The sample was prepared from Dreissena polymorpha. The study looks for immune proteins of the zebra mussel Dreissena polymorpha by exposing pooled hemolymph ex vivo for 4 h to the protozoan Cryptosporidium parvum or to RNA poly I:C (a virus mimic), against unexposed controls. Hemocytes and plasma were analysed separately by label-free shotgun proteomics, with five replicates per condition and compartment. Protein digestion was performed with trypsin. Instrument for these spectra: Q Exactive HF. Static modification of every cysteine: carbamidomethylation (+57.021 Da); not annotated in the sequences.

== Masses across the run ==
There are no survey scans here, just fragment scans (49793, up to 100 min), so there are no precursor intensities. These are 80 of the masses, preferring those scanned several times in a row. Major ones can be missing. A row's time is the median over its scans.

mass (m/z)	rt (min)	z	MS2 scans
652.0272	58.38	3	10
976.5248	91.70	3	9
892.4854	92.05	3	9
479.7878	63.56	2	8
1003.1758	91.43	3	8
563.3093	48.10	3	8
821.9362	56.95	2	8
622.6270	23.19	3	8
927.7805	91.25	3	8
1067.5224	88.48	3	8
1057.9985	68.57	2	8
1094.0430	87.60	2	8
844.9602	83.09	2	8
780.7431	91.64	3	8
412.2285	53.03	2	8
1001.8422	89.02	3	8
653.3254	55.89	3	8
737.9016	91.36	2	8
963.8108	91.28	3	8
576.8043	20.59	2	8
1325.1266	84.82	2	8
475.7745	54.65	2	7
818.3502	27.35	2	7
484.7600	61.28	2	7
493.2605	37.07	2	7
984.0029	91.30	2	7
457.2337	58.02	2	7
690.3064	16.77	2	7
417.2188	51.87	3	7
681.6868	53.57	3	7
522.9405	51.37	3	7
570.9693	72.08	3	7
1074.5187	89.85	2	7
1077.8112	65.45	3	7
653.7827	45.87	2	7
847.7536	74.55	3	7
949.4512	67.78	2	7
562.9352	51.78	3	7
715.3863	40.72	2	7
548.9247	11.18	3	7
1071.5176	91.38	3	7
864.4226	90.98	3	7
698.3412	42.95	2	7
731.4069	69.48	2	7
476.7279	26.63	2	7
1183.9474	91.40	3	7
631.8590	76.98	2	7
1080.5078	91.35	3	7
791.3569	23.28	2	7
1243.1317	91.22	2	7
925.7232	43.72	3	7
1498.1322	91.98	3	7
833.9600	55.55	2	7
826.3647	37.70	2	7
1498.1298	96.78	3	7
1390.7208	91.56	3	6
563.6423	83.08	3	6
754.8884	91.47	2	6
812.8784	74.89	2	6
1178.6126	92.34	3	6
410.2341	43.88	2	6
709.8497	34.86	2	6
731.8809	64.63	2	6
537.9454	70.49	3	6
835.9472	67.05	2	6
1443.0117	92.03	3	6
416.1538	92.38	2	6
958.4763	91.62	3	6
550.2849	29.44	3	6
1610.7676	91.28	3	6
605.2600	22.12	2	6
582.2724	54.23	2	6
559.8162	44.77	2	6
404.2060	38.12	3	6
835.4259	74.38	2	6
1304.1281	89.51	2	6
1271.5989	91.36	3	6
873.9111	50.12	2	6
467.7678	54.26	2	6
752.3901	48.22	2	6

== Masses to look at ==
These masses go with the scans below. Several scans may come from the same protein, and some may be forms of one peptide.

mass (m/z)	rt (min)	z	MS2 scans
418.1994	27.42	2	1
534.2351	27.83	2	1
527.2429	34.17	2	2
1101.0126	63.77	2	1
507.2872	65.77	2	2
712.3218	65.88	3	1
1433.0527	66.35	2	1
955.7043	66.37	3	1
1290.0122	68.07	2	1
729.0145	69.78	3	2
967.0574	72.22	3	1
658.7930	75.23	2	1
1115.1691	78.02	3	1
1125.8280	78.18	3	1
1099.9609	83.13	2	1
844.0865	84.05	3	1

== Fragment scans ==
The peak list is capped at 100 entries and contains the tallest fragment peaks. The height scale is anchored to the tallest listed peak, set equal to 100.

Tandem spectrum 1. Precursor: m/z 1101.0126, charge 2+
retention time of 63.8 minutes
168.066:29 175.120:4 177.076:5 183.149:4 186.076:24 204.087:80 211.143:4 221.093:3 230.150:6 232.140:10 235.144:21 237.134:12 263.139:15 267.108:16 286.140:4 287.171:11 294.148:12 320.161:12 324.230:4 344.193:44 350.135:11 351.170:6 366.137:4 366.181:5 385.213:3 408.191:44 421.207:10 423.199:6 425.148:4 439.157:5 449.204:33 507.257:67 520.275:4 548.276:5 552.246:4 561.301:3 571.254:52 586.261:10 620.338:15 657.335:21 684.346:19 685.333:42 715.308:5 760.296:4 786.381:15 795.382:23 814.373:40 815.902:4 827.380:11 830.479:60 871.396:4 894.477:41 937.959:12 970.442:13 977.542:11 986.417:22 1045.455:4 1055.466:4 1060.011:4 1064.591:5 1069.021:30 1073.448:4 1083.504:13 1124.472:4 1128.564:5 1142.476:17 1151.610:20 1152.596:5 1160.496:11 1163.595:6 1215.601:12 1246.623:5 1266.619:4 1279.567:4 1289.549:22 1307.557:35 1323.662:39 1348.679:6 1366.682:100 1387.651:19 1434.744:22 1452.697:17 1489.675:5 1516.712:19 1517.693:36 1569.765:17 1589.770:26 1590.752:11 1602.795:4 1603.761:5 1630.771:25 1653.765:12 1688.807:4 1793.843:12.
Call: VYGEVHEGDSSFPLIYGGM(ox)K (high, 99%)
Protein: Uncharacterized protein (DPMN_031324, A0A9D4RH80)
Peak labels: y2-CH4SO 230.150; a2 235.144; b2 263.139; int GEV 286.140; y3-CH4SO 287.171; y2 294.148; b3 320.161; int PLI 324.230; y4-CH4SO 344.193; int YGE 350.135; y3 351.170; y4 408.191; a4 421.207; int GEVH 423.199; int YGGM(ox) 425.148; int HEGD 439.157; b4 449.204; y5-CH4SO 507.257; a5 520.275; b5 548.276; y5 571.254; y6-CH4SO 620.338; a6 657.335; y6 684.346; b6 685.333; a7 786.381; y15-CH4SO++ 795.382; b7 814.373; b15++ 815.902; y15++ 827.380; y8-CH4SO 830.479; b8 871.396; y8 894.477; y9-CH4SO 977.542; b9 986.417; a10 1045.455; precursor-CH4SO++ 1069.021; b10 1073.448; y10 1128.564; b11-H2O 1142.476; y11-CH4SO 1151.610; b11 1160.496; y11 1215.601; a12 1279.567; b12-H2O 1289.549; b12 1307.557; y13-CH4SO 1323.662; y13 1387.651; y14-CH4SO 1452.697; y14 1516.712; b14 1517.693; y15-CH4SO 1589.770; b15 1630.771; y15 1653.765; b16 1793.843

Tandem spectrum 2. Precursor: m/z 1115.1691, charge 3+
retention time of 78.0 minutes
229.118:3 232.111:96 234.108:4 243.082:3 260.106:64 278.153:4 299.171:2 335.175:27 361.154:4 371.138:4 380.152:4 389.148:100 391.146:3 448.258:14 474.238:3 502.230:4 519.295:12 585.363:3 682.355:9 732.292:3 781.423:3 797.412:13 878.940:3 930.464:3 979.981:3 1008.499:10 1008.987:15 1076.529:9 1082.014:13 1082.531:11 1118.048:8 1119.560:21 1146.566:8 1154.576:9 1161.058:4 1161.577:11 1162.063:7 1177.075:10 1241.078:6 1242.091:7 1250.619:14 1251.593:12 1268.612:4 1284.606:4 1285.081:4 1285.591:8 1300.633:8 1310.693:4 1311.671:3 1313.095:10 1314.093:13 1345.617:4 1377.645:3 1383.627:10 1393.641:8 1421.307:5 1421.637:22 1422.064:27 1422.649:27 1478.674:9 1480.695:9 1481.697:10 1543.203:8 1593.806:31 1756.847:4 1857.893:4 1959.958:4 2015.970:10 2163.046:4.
Call: CVEIGCGSCSAFGTTYPGERPFEVYALGMK (high, 99%)
Protein: Uncharacterized protein (DPMN_031324, A0A9D4RH80)
Peak labels: int VE 229.118; a2 232.111; b2 260.106; y2 278.153; y3 335.175; a3 361.154; b3-H2O 371.138; b3 389.148; y4 448.258; a4 474.238; b4 502.230; y5 519.295; y6 682.355; y7 781.423; y14++ 797.412; y15++ 878.940; y17++ 979.981; y18++ 1008.499; y19++ 1082.014; y10 1154.576; y21++ 1161.058; y22++ 1241.078; y23++ 1284.606; y11 1310.693; y24++ 1313.095; y26++ 1421.637; y14 1593.806; y15 1756.847; y16 1857.893; y18 2015.970; y19 2163.046

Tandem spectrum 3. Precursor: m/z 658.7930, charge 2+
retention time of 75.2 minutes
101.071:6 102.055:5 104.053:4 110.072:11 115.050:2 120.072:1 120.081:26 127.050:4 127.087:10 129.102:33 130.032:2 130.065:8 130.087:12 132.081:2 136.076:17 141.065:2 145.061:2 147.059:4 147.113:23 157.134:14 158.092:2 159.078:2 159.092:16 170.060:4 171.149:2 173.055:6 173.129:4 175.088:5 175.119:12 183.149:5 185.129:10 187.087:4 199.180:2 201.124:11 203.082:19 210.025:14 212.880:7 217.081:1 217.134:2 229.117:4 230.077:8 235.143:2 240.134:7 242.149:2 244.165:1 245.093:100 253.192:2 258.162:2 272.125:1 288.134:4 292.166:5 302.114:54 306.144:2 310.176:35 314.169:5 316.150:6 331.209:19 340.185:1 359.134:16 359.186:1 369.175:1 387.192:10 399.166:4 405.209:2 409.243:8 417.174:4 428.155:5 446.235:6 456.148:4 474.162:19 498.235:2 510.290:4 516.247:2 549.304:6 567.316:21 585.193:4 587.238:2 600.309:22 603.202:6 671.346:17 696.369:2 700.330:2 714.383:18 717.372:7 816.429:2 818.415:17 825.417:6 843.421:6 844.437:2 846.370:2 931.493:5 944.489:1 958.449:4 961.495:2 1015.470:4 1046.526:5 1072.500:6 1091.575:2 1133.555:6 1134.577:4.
Call: FN(-nh3)GGDEFGTVYK (medium, 75%)
Protein: Uncharacterized protein (DPMN_031324, A0A9D4RH80), if the peptide is right
Peak labels: E immonium 102.055; int GG 115.050; F immonium 120.081; y1-H2O 129.102; y1-NH3 130.087; Y immonium 136.076; int GT-H2O 141.065; int GD-CO 145.061; y1 147.113; int GT 159.078; int GD 173.055; int TV-CO 173.129; int TV 201.124; int GGD 230.077; b2 245.093; int FGT-H2O 288.134; y2-H2O 292.166; b3 302.114; int FGT 306.144; y2 310.176; b4 359.134; y3 409.243; b5-H2O 456.148; b5 474.162; y4 510.290; y5-H2O 549.304; y5 567.316; b6-H2O 585.193; b6 603.202; y6-H2O 696.369; y6 714.383; y7-H2O 825.417; y7 843.421; y8 958.449; y9 1015.470; y10 1072.500

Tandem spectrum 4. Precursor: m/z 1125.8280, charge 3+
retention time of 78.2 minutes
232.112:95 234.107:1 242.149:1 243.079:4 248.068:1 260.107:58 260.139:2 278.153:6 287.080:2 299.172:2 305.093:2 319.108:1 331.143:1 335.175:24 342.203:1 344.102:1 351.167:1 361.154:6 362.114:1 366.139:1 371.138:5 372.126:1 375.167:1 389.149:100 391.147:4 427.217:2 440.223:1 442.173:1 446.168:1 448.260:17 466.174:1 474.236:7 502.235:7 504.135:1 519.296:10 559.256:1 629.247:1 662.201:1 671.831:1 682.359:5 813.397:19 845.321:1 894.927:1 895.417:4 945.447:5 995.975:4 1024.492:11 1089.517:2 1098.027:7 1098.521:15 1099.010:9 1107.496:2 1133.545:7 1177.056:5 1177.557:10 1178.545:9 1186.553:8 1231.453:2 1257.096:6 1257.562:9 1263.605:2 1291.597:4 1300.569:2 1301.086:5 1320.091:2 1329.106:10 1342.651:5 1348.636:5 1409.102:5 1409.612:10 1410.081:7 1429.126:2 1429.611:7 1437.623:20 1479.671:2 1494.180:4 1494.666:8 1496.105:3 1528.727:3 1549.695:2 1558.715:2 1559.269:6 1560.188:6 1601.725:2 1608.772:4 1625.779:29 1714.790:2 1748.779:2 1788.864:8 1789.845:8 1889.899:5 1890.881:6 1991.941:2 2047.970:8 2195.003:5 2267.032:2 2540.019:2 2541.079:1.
Call: unidentified

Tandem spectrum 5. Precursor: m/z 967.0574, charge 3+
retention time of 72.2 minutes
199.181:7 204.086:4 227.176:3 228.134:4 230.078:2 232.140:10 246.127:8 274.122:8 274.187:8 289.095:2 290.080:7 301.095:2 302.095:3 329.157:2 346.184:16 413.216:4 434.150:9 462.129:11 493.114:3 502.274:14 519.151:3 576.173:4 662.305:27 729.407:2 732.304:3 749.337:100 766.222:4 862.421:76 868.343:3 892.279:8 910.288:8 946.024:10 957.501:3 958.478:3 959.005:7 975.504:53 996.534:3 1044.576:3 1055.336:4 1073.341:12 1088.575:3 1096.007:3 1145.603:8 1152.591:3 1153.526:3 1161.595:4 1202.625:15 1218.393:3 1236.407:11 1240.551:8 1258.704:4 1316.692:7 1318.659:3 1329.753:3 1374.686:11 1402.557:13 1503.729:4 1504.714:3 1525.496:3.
Call: CLCGCDGSYYCEGDGGLLISCGVNGR (high, 99%)
Protein: Uncharacterized protein (DPMN_031324, A0A9D4RH80)
Peak labels: int LL-CO 199.181; int LL 227.176; int GGL 228.134; int GDG 230.078; y2 232.140; a2 246.127; b2 274.122; int CE 290.080; y3-NH3 329.157; y3 346.184; b3 434.150; int CEGD 462.129; int CGCD 493.114; y5 502.274; y6 662.305; y7-NH3 732.304; y7 749.337; b6 766.222; y8 862.421; b8-H2O 892.279; b8 910.288; y9-H2O 957.501; y9-NH3 958.478; y9 975.504; b9-H2O 1055.336; b9 1073.341; y10 1088.575; y11 1145.603; y12 1202.625; b10-H2O 1218.393; b10 1236.407; y14 1374.686; y15 1503.729; b12 1525.496

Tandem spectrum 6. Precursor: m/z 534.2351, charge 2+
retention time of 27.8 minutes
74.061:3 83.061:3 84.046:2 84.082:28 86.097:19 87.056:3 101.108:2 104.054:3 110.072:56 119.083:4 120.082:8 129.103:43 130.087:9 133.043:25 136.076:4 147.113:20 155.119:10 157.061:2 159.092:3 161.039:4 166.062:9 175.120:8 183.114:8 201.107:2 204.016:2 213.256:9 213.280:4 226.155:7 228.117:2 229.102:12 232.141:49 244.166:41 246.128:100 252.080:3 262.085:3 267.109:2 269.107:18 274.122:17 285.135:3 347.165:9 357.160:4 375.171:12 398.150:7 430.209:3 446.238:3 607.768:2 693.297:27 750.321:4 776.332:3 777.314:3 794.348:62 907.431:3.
Call: CLTCSVDGR (high, 99%)
Protein: Uncharacterized protein (DPMN_031324, A0A9D4RH80)
Peak labels: T immonium 74.061; L/I immonium 86.097; a1 133.043; y1 175.120; y2 232.141; a2 246.128; int TC 262.085; b2 274.122; y3 347.165; b3-H2O 357.160; b3 375.171; y4 446.238; y6 693.297; y7-H2O 776.332; y7-NH3 777.314; y7 794.348; y8 907.431

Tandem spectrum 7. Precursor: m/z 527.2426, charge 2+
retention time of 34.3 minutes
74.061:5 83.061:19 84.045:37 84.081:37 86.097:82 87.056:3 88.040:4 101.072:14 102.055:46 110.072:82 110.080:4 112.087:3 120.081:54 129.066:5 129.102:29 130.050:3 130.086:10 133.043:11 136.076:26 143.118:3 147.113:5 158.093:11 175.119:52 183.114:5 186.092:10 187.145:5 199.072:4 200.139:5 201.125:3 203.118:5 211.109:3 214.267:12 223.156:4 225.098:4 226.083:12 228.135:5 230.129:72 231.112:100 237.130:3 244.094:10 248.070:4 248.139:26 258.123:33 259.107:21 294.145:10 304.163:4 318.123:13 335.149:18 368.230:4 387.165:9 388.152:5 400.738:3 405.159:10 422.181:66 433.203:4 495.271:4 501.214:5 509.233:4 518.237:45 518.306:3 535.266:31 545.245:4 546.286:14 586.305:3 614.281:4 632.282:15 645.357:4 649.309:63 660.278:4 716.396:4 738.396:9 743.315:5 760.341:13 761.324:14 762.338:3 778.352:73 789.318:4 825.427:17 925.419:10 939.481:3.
Call: QFENLSCR (high, 99%)
Protein: Uncharacterized protein (DPMN_031324, A0A9D4RH80)
Peak labels: E-H2O immonium 84.045; L/I immonium 86.097; N immonium 87.056; a1 101.072; E immonium 102.055; R-NH3 immonium 112.087; F immonium 120.081; C(cam) immonium 133.043; y1-NH3 158.093; y1 175.119; int LS-H2O 183.114; int NL-CO 200.139; int LS 201.125; int EN-H2O 226.083; int NL 228.135; int EN 244.094; int SC 248.070; a2 248.139; b2-H2O 258.123; b2-NH3 259.107; y2-NH3 318.123; y2 335.149; b3-H2O 387.165; b3-NH3 388.152; y3-NH3 405.159; y3 422.181; b4-H2O 501.214; precursor-H2O++ 518.237; y4 535.266; y5-NH3 632.282; y5 649.309; y6-H2O 760.341; y6-NH3 761.324; y6 778.352; y7 925.419

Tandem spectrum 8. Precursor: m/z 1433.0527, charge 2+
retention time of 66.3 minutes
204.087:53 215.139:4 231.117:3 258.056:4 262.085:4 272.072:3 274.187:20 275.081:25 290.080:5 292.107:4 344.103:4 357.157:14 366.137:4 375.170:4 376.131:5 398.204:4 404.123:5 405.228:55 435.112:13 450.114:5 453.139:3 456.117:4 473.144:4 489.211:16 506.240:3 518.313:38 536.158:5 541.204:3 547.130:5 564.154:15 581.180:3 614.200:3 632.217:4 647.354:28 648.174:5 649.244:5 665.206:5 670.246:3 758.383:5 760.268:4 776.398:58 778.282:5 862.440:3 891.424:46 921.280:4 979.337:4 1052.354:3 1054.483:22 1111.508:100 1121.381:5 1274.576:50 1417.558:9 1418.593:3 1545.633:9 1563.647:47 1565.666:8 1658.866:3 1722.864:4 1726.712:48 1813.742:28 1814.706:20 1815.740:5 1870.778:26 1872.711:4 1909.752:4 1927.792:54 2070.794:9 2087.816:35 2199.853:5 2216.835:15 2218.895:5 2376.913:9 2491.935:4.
Call: LTCNCECGGSYECYGYDEEIMVR (high, 99%)
Protein: Uncharacterized protein (DPMN_031324, A0A9D4RH80)
Peak labels: b2 215.139; int MV 231.117; int TC 262.085; int CE-H2O 272.072; y2 274.187; int CN 275.081; int CE 290.080; b3-H2O 357.157; b3 375.170; int TCN 376.131; int NCE 404.123; y3 405.228; int CNC 435.112; int CEC 450.114; b4 489.211; y4 518.313; int TCNC 536.158; int CNCE 564.154; b5-NH3 632.217; y5 647.354; b5 649.244; y6-H2O 758.383; b6-H2O 760.268; y6 776.398; b6 778.282; y7 891.424; b9 1052.354; y8 1054.483; y9 1111.508; b10-H2O 1121.381; y10 1274.576; y12-H2O 1545.633; y12 1563.647; y13 1726.712; y14 1813.742; y15 1870.778; y16 1927.792; y17-NH3 2070.794; y17 2087.816; y18-NH3 2199.853

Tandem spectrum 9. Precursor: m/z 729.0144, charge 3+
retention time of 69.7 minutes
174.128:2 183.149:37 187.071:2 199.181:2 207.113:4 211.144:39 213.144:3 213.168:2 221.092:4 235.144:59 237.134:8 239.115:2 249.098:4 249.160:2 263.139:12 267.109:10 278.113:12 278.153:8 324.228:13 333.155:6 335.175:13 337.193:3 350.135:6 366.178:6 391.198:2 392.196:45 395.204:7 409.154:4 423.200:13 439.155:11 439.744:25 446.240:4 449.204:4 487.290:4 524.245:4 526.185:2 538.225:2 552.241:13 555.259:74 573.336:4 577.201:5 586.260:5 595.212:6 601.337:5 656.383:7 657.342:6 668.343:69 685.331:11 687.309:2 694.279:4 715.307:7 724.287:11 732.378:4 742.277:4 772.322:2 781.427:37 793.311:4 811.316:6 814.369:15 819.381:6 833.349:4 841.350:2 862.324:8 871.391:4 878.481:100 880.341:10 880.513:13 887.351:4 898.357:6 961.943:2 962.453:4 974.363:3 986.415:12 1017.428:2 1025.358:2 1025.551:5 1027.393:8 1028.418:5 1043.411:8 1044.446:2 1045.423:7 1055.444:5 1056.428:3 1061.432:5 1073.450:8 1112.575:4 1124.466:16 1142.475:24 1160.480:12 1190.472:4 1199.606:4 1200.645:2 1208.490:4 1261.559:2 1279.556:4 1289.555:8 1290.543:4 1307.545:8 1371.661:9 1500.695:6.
Relative to scan 1, this peptide measures about 15.99 Da lighter. Shared peaks include that scan's b4, b6, b7, b8, b9, b10, b11 and b12. Shifted by that mass: scan 1's y2 to 278.153, y3 to 335.175, y4 to 392.196, y5 to 555.259, y6 to 668.343.
Call: VYGEVHEGDSSFPLIYGGMK (high, 99%)
Protein: Uncharacterized protein (DPMN_031324, A0A9D4RH80)
Peak labels: int PL-CO 183.149; int GE 187.071; int PL 211.144; int YG 221.092; a2 235.144; int VH 237.134; int HE-CO 239.115; int HE-H2O 249.098; b2 263.139; int HE 267.109; int YGG 278.113; y2 278.153; int PLI 324.228; y3 335.175; int YGE 350.135; int EVH 366.178; int IYGG 391.198; y4 392.196; int YGGM 409.154; int GEVH 423.200; int HEGD 439.155; y8++ 439.744; b4 449.204; int PLIY 487.290; y5-NH3 538.225; y5 555.259; int PLIYGG 601.337; y6 668.343; b6 685.331; y7 781.427; b7 814.369; y15++ 819.381; b8 871.391; y8 878.481; y18++ 961.943; y18++ isotope 962.453; b9 986.415; y9 1025.551; b10-H2O 1055.444; b10 1073.450; y10 1112.575; b11-H2O 1142.475; b11 1160.480; y11 1199.606; a12 1279.556; b12-H2O 1289.555; b12 1307.545; y13 1371.661; y14 1500.695

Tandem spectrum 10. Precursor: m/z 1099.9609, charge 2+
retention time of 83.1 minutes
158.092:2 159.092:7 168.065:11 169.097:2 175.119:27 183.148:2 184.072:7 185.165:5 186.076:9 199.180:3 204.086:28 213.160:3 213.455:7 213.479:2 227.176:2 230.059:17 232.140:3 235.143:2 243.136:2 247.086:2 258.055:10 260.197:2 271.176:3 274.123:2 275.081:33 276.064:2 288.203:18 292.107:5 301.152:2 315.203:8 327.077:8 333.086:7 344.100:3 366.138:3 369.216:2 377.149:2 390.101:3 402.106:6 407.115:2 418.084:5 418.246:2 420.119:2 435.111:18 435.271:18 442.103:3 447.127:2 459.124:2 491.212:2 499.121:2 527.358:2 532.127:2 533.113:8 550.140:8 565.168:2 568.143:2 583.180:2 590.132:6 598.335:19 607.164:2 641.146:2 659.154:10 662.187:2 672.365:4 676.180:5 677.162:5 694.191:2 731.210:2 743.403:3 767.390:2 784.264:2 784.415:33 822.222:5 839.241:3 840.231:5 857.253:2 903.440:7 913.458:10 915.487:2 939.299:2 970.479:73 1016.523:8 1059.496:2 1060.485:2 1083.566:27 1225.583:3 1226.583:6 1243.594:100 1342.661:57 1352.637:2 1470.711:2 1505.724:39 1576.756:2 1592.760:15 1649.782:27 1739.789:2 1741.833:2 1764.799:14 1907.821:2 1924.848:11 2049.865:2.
Call: CNCDGSYVCIGEWYFIR (high, 99%)
Protein: Uncharacterized protein (DPMN_031324, A0A9D4RH80)
Peak labels: y1-NH3 158.092; W immonium 159.092; y1 175.119; a2 247.086; b2-NH3 258.055; y2-NH3 271.176; int CI 274.123; b2 275.081; int CD 276.064; y2 288.203; int CDG 333.086; a3 407.115; b3-NH3 418.084; y3-NH3 418.246; int CDGS 420.119; b3 435.111; y3 435.271; int NCDG 447.127; b4-H2O 532.127; b4-NH3 533.113; b4 550.140; b5-NH3 590.132; y4 598.335; b5 607.164; b6-H2O 676.180; b6-NH3 677.162; b6 694.191; y5-NH3 767.390; y5 784.415; b7-H2O 839.241; b7-NH3 840.231; b7 857.253; y6 913.458; b8-NH3 939.299; y7 970.479; y8 1083.566; y9-H2O 1225.583; y9 1243.594; y10 1342.661; y11 1505.724; y12 1592.760; y13 1649.782; y14 1764.799; y15-NH3 1907.821; y15 1924.848

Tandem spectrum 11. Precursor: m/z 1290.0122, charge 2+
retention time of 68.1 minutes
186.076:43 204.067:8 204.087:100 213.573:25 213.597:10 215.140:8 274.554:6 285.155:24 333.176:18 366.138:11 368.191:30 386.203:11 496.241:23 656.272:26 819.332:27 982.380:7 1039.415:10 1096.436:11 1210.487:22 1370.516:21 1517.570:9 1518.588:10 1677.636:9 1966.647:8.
Call: NGITLNCECFCNGGYYCYGEK (high, 99%)
Protein: Uncharacterized protein (DPMN_031324, A0A9D4RH80)
Peak labels: int IT 215.140; b3 285.155; y3 333.176; b4-H2O 368.191; b4 386.203; y4 496.241; y5 656.272; y6 819.332; y7 982.380; y8 1039.415; y9 1096.436; y10 1210.487; y11 1370.516; y12 1517.570; y13 1677.636; y15 1966.647

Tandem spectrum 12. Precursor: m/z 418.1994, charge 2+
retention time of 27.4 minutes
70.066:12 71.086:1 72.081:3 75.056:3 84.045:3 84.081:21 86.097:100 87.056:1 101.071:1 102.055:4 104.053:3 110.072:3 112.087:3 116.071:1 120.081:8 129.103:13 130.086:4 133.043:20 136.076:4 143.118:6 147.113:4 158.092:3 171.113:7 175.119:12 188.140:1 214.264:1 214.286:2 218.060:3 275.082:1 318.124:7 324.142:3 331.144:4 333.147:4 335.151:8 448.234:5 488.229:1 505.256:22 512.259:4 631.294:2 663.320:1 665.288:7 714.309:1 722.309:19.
Call: LGCGLCR (high, 99%)
Protein: Uncharacterized protein (DPMN_031324, A0A9D4RH80)
Peak labels: L/I immonium 86.097; R-NH3 immonium 112.087; C(cam) immonium 133.043; a2 143.118; y1-NH3 158.092; b2 171.113; y1 175.119; int GC 218.060; int GCG 275.082; y2-NH3 318.124; b3 331.144; y5++ 333.147; y2 335.151; y3 448.234; y4-NH3 488.229; y4 505.256; y5 665.288; y6 722.309

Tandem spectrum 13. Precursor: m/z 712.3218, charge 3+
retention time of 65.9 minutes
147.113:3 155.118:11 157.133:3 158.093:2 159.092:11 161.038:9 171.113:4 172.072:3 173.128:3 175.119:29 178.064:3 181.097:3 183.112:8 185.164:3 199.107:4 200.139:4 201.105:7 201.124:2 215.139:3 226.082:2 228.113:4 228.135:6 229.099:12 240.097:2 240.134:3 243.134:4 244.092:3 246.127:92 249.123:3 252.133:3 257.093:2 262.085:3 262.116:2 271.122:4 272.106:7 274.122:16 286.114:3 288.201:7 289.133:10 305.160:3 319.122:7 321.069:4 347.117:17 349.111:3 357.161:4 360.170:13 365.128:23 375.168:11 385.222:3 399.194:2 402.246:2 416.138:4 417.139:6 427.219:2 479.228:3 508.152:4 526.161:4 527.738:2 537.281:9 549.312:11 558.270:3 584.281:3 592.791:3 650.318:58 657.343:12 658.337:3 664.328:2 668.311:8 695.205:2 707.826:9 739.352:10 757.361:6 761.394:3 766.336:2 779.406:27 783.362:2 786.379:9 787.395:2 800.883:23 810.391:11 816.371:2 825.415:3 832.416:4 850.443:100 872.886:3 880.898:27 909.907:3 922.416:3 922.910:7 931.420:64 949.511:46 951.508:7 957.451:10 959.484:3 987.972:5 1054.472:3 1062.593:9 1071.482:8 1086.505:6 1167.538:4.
Relative to scan 6, this peptide measures about 1067.49 Da heavier. The peaks in common include that scan's b2, b3 and y1.
Call: CLTCSVDGREFAAMSQFR (high, 99%)
Protein: Uncharacterized protein (DPMN_031324, A0A9D4RH80)
Peak labels: y1-NH3 158.093; y1 175.119; int LT 215.139; a2 246.127; int TC 262.085; b2 274.122; y2-NH3 305.160; b3-H2O 357.161; b3 375.168; y8++ 479.228; y4 537.281; y11++ 650.318; y5 668.311; y12++ 707.826; y6 739.352; y13++ 757.361; y14++ 800.883; y7 810.391; y15++ 880.898; y16-H2O++ 922.416; y16-NH3++ 922.910; y16++ 931.420; y8 957.451; y17++ 987.972; y9 1086.505

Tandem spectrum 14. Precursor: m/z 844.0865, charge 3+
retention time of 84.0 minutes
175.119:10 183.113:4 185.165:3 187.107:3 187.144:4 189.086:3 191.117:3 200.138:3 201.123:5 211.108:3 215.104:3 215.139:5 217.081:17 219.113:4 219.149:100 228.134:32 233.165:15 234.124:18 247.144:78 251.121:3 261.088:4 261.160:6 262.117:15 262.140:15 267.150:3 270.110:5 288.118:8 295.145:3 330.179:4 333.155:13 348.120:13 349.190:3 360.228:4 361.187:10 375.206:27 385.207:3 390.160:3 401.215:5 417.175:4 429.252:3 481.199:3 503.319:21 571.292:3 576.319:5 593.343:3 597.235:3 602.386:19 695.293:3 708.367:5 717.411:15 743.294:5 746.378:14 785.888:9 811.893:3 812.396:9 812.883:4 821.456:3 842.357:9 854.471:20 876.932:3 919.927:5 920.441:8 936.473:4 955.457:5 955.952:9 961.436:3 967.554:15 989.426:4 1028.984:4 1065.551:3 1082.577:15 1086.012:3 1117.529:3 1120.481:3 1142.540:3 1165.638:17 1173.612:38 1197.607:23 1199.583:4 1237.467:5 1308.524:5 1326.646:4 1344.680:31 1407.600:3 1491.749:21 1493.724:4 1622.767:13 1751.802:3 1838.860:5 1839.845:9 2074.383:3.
Call: VFLNFASEMFFDDLHDVKLDK (high, 99%)
Protein: Coactosin-like protein (DPMN_170267, A0A9D4DYX7)
Peak labels: int DV-CO 187.107; int SE-CO 189.086; int FA-CO 191.117; int LN-CO 200.138; int DV 215.104; int SE 217.081; int FA 219.113; a2 219.149; int LN 228.134; int FL-CO 233.165; int NF-CO 234.124; b2 247.144; int EM 261.088; int FL 261.160; int NF 262.117; y2 262.140; int FF-CO 267.150; int ASE-H2O 270.110; int ASE 288.118; int FF 295.145; int NFA 333.155; int SEM 348.120; b3 360.228; y4 503.319; y5 602.386; y6 717.411; y12++ 746.378; y13++ 811.893; y7 854.471; y15++ 919.927; y16++ 955.457; y16++ isotope 955.952; y8 967.554; y17++ 1028.984; y9-NH3 1065.551; y9 1082.577; y18++ 1086.012; y19++ 1142.540; y10 1197.607; y11-H2O 1326.646; y11 1344.680; y12 1491.749; y13 1622.767; y14 1751.802; y15 1838.860

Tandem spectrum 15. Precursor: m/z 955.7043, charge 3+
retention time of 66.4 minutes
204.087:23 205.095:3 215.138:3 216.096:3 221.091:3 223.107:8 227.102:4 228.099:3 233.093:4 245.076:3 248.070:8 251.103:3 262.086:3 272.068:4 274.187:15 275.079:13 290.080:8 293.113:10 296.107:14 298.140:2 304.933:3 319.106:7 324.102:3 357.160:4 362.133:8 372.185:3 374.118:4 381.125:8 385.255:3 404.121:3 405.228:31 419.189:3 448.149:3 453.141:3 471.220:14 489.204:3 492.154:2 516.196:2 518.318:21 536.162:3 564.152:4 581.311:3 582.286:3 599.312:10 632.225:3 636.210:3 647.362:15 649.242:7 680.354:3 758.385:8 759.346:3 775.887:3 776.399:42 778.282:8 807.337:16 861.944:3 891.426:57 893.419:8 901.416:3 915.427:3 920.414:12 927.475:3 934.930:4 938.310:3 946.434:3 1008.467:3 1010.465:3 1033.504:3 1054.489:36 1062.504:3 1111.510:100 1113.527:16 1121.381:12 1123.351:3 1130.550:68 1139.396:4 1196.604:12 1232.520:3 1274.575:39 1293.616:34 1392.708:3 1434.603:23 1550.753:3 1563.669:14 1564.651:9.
Same neutral mass as scan 8, at another charge and at about the same time. Recurring here: scan 8's y4, y5, y6, y7, y8, y9, y10 and y12.
Call: LTCNCECGGSYECYGYDEEIMVR (high, 99%)
Protein: Uncharacterized protein (DPMN_031324, A0A9D4RH80)
Peak labels: b2 215.138; int YG 221.091; int SY-CO 223.107; int SY-H2O 233.093; int DE 245.076; int SY 251.103; int TC 262.086; int CE-H2O 272.068; y2 274.187; int CN 275.079; int CE 290.080; int YE 293.113; int CY-CO 296.107; int CY 324.102; b3-H2O 357.160; int DEE 374.118; int CYG 381.125; int NCE 404.121; y3 405.228; int YEC 453.141; y4 518.318; int TCNC 536.162; int CNCE 564.152; b5-NH3 632.225; y5 647.362; b5 649.242; y6-H2O 758.385; y6 776.399; b6 778.282; y7 891.426; b7 938.310; y8 1054.489; y9 1111.510; b10-H2O 1121.381; b10 1139.396; y10 1274.575; y11 1434.603; y12 1563.669

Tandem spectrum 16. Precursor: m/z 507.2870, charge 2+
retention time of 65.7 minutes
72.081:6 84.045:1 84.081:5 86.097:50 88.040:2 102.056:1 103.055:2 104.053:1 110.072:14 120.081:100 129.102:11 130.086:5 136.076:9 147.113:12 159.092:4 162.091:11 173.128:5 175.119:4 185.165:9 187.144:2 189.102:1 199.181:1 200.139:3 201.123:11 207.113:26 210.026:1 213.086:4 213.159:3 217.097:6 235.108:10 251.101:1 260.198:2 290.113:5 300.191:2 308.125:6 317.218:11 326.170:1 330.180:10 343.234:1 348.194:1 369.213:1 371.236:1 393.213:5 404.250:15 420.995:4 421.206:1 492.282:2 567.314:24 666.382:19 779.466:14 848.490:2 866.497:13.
Call: FSLVYSGLK (high, 99%)
Protein: Uncharacterized protein (DPMN_031324, A0A9D4RH80)
Peak labels: V immonium 72.081; K-NH3 immonium 84.081; L/I immonium 86.097; F immonium 120.081; y1-H2O 129.102; y1-NH3 130.086; Y immonium 136.076; y1 147.113; int SL-CO 173.128; int LV-CO 185.165; int SL 201.123; a2 207.113; int LV 213.159; b2-H2O 217.097; b2 235.108; int YS 251.101; y2 260.198; int YSG-H2O 290.113; y3-NH3 300.191; int YSG 308.125; y3 317.218; b3-H2O 330.180; b3 348.194; y4 404.250; int YSGL 421.206; y5 567.314; y6 666.382; y7 779.466; y8-H2O 848.490; y8 866.497

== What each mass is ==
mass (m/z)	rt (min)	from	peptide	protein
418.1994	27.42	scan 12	LGCGLCR	Uncharacterized protein (A0A9D4RH80)
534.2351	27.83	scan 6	CLTCSVDGR	Uncharacterized protein (A0A9D4RH80)
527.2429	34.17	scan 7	QFENLSCR	Uncharacterized protein (A0A9D4RH80)
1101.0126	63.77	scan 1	VYGEVHEGDSSFPLIYGGM(ox)K	Uncharacterized protein (A0A9D4RH80)
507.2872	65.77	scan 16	FSLVYSGLK	Uncharacterized protein (A0A9D4RH80)
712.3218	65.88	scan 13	CLTCSVDGREFAAMSQFR	Uncharacterized protein (A0A9D4RH80)
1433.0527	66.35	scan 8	LTCNCECGGSYECYGYDEEIMVR	Uncharacterized protein (A0A9D4RH80)
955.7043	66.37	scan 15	LTCNCECGGSYECYGYDEEIMVR	Uncharacterized protein (A0A9D4RH80)
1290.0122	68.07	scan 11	NGITLNCECFCNGGYYCYGEK	Uncharacterized protein (A0A9D4RH80)
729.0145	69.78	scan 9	VYGEVHEGDSSFPLIYGGMK	Uncharacterized protein (A0A9D4RH80)
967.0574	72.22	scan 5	CLCGCDGSYYCEGDGGLLISCGVNGR	Uncharacterized protein (A0A9D4RH80)
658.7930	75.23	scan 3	FN(-nh3)GGDEFGTVYK (uncertain)	Uncharacterized protein (A0A9D4RH80), if the peptide is right
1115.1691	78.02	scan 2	CVEIGCGSCSAFGTTYPGERPFEVYALGMK	Uncharacterized protein (A0A9D4RH80)
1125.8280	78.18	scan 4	unknown	-
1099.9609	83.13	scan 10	CNCDGSYVCIGEWYFIR	Uncharacterized protein (A0A9D4RH80)
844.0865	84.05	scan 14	VFLNFASEMFFDDLHDVKLDK	Coactosin-like protein (A0A9D4DYX7)

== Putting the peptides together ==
- Scans 1, 2, 5, 6, 7, 8, 9, 10, 11, 12, 13, 15 and 16: 11 peptides of Uncharacterized protein (DPMN_031324, A0A9D4RH80). These scans cover residues 7-23, 63-91, 106-114, 176-254, 323-349 and 386-403 of its 3067 residues. Scan 3 may belong here too.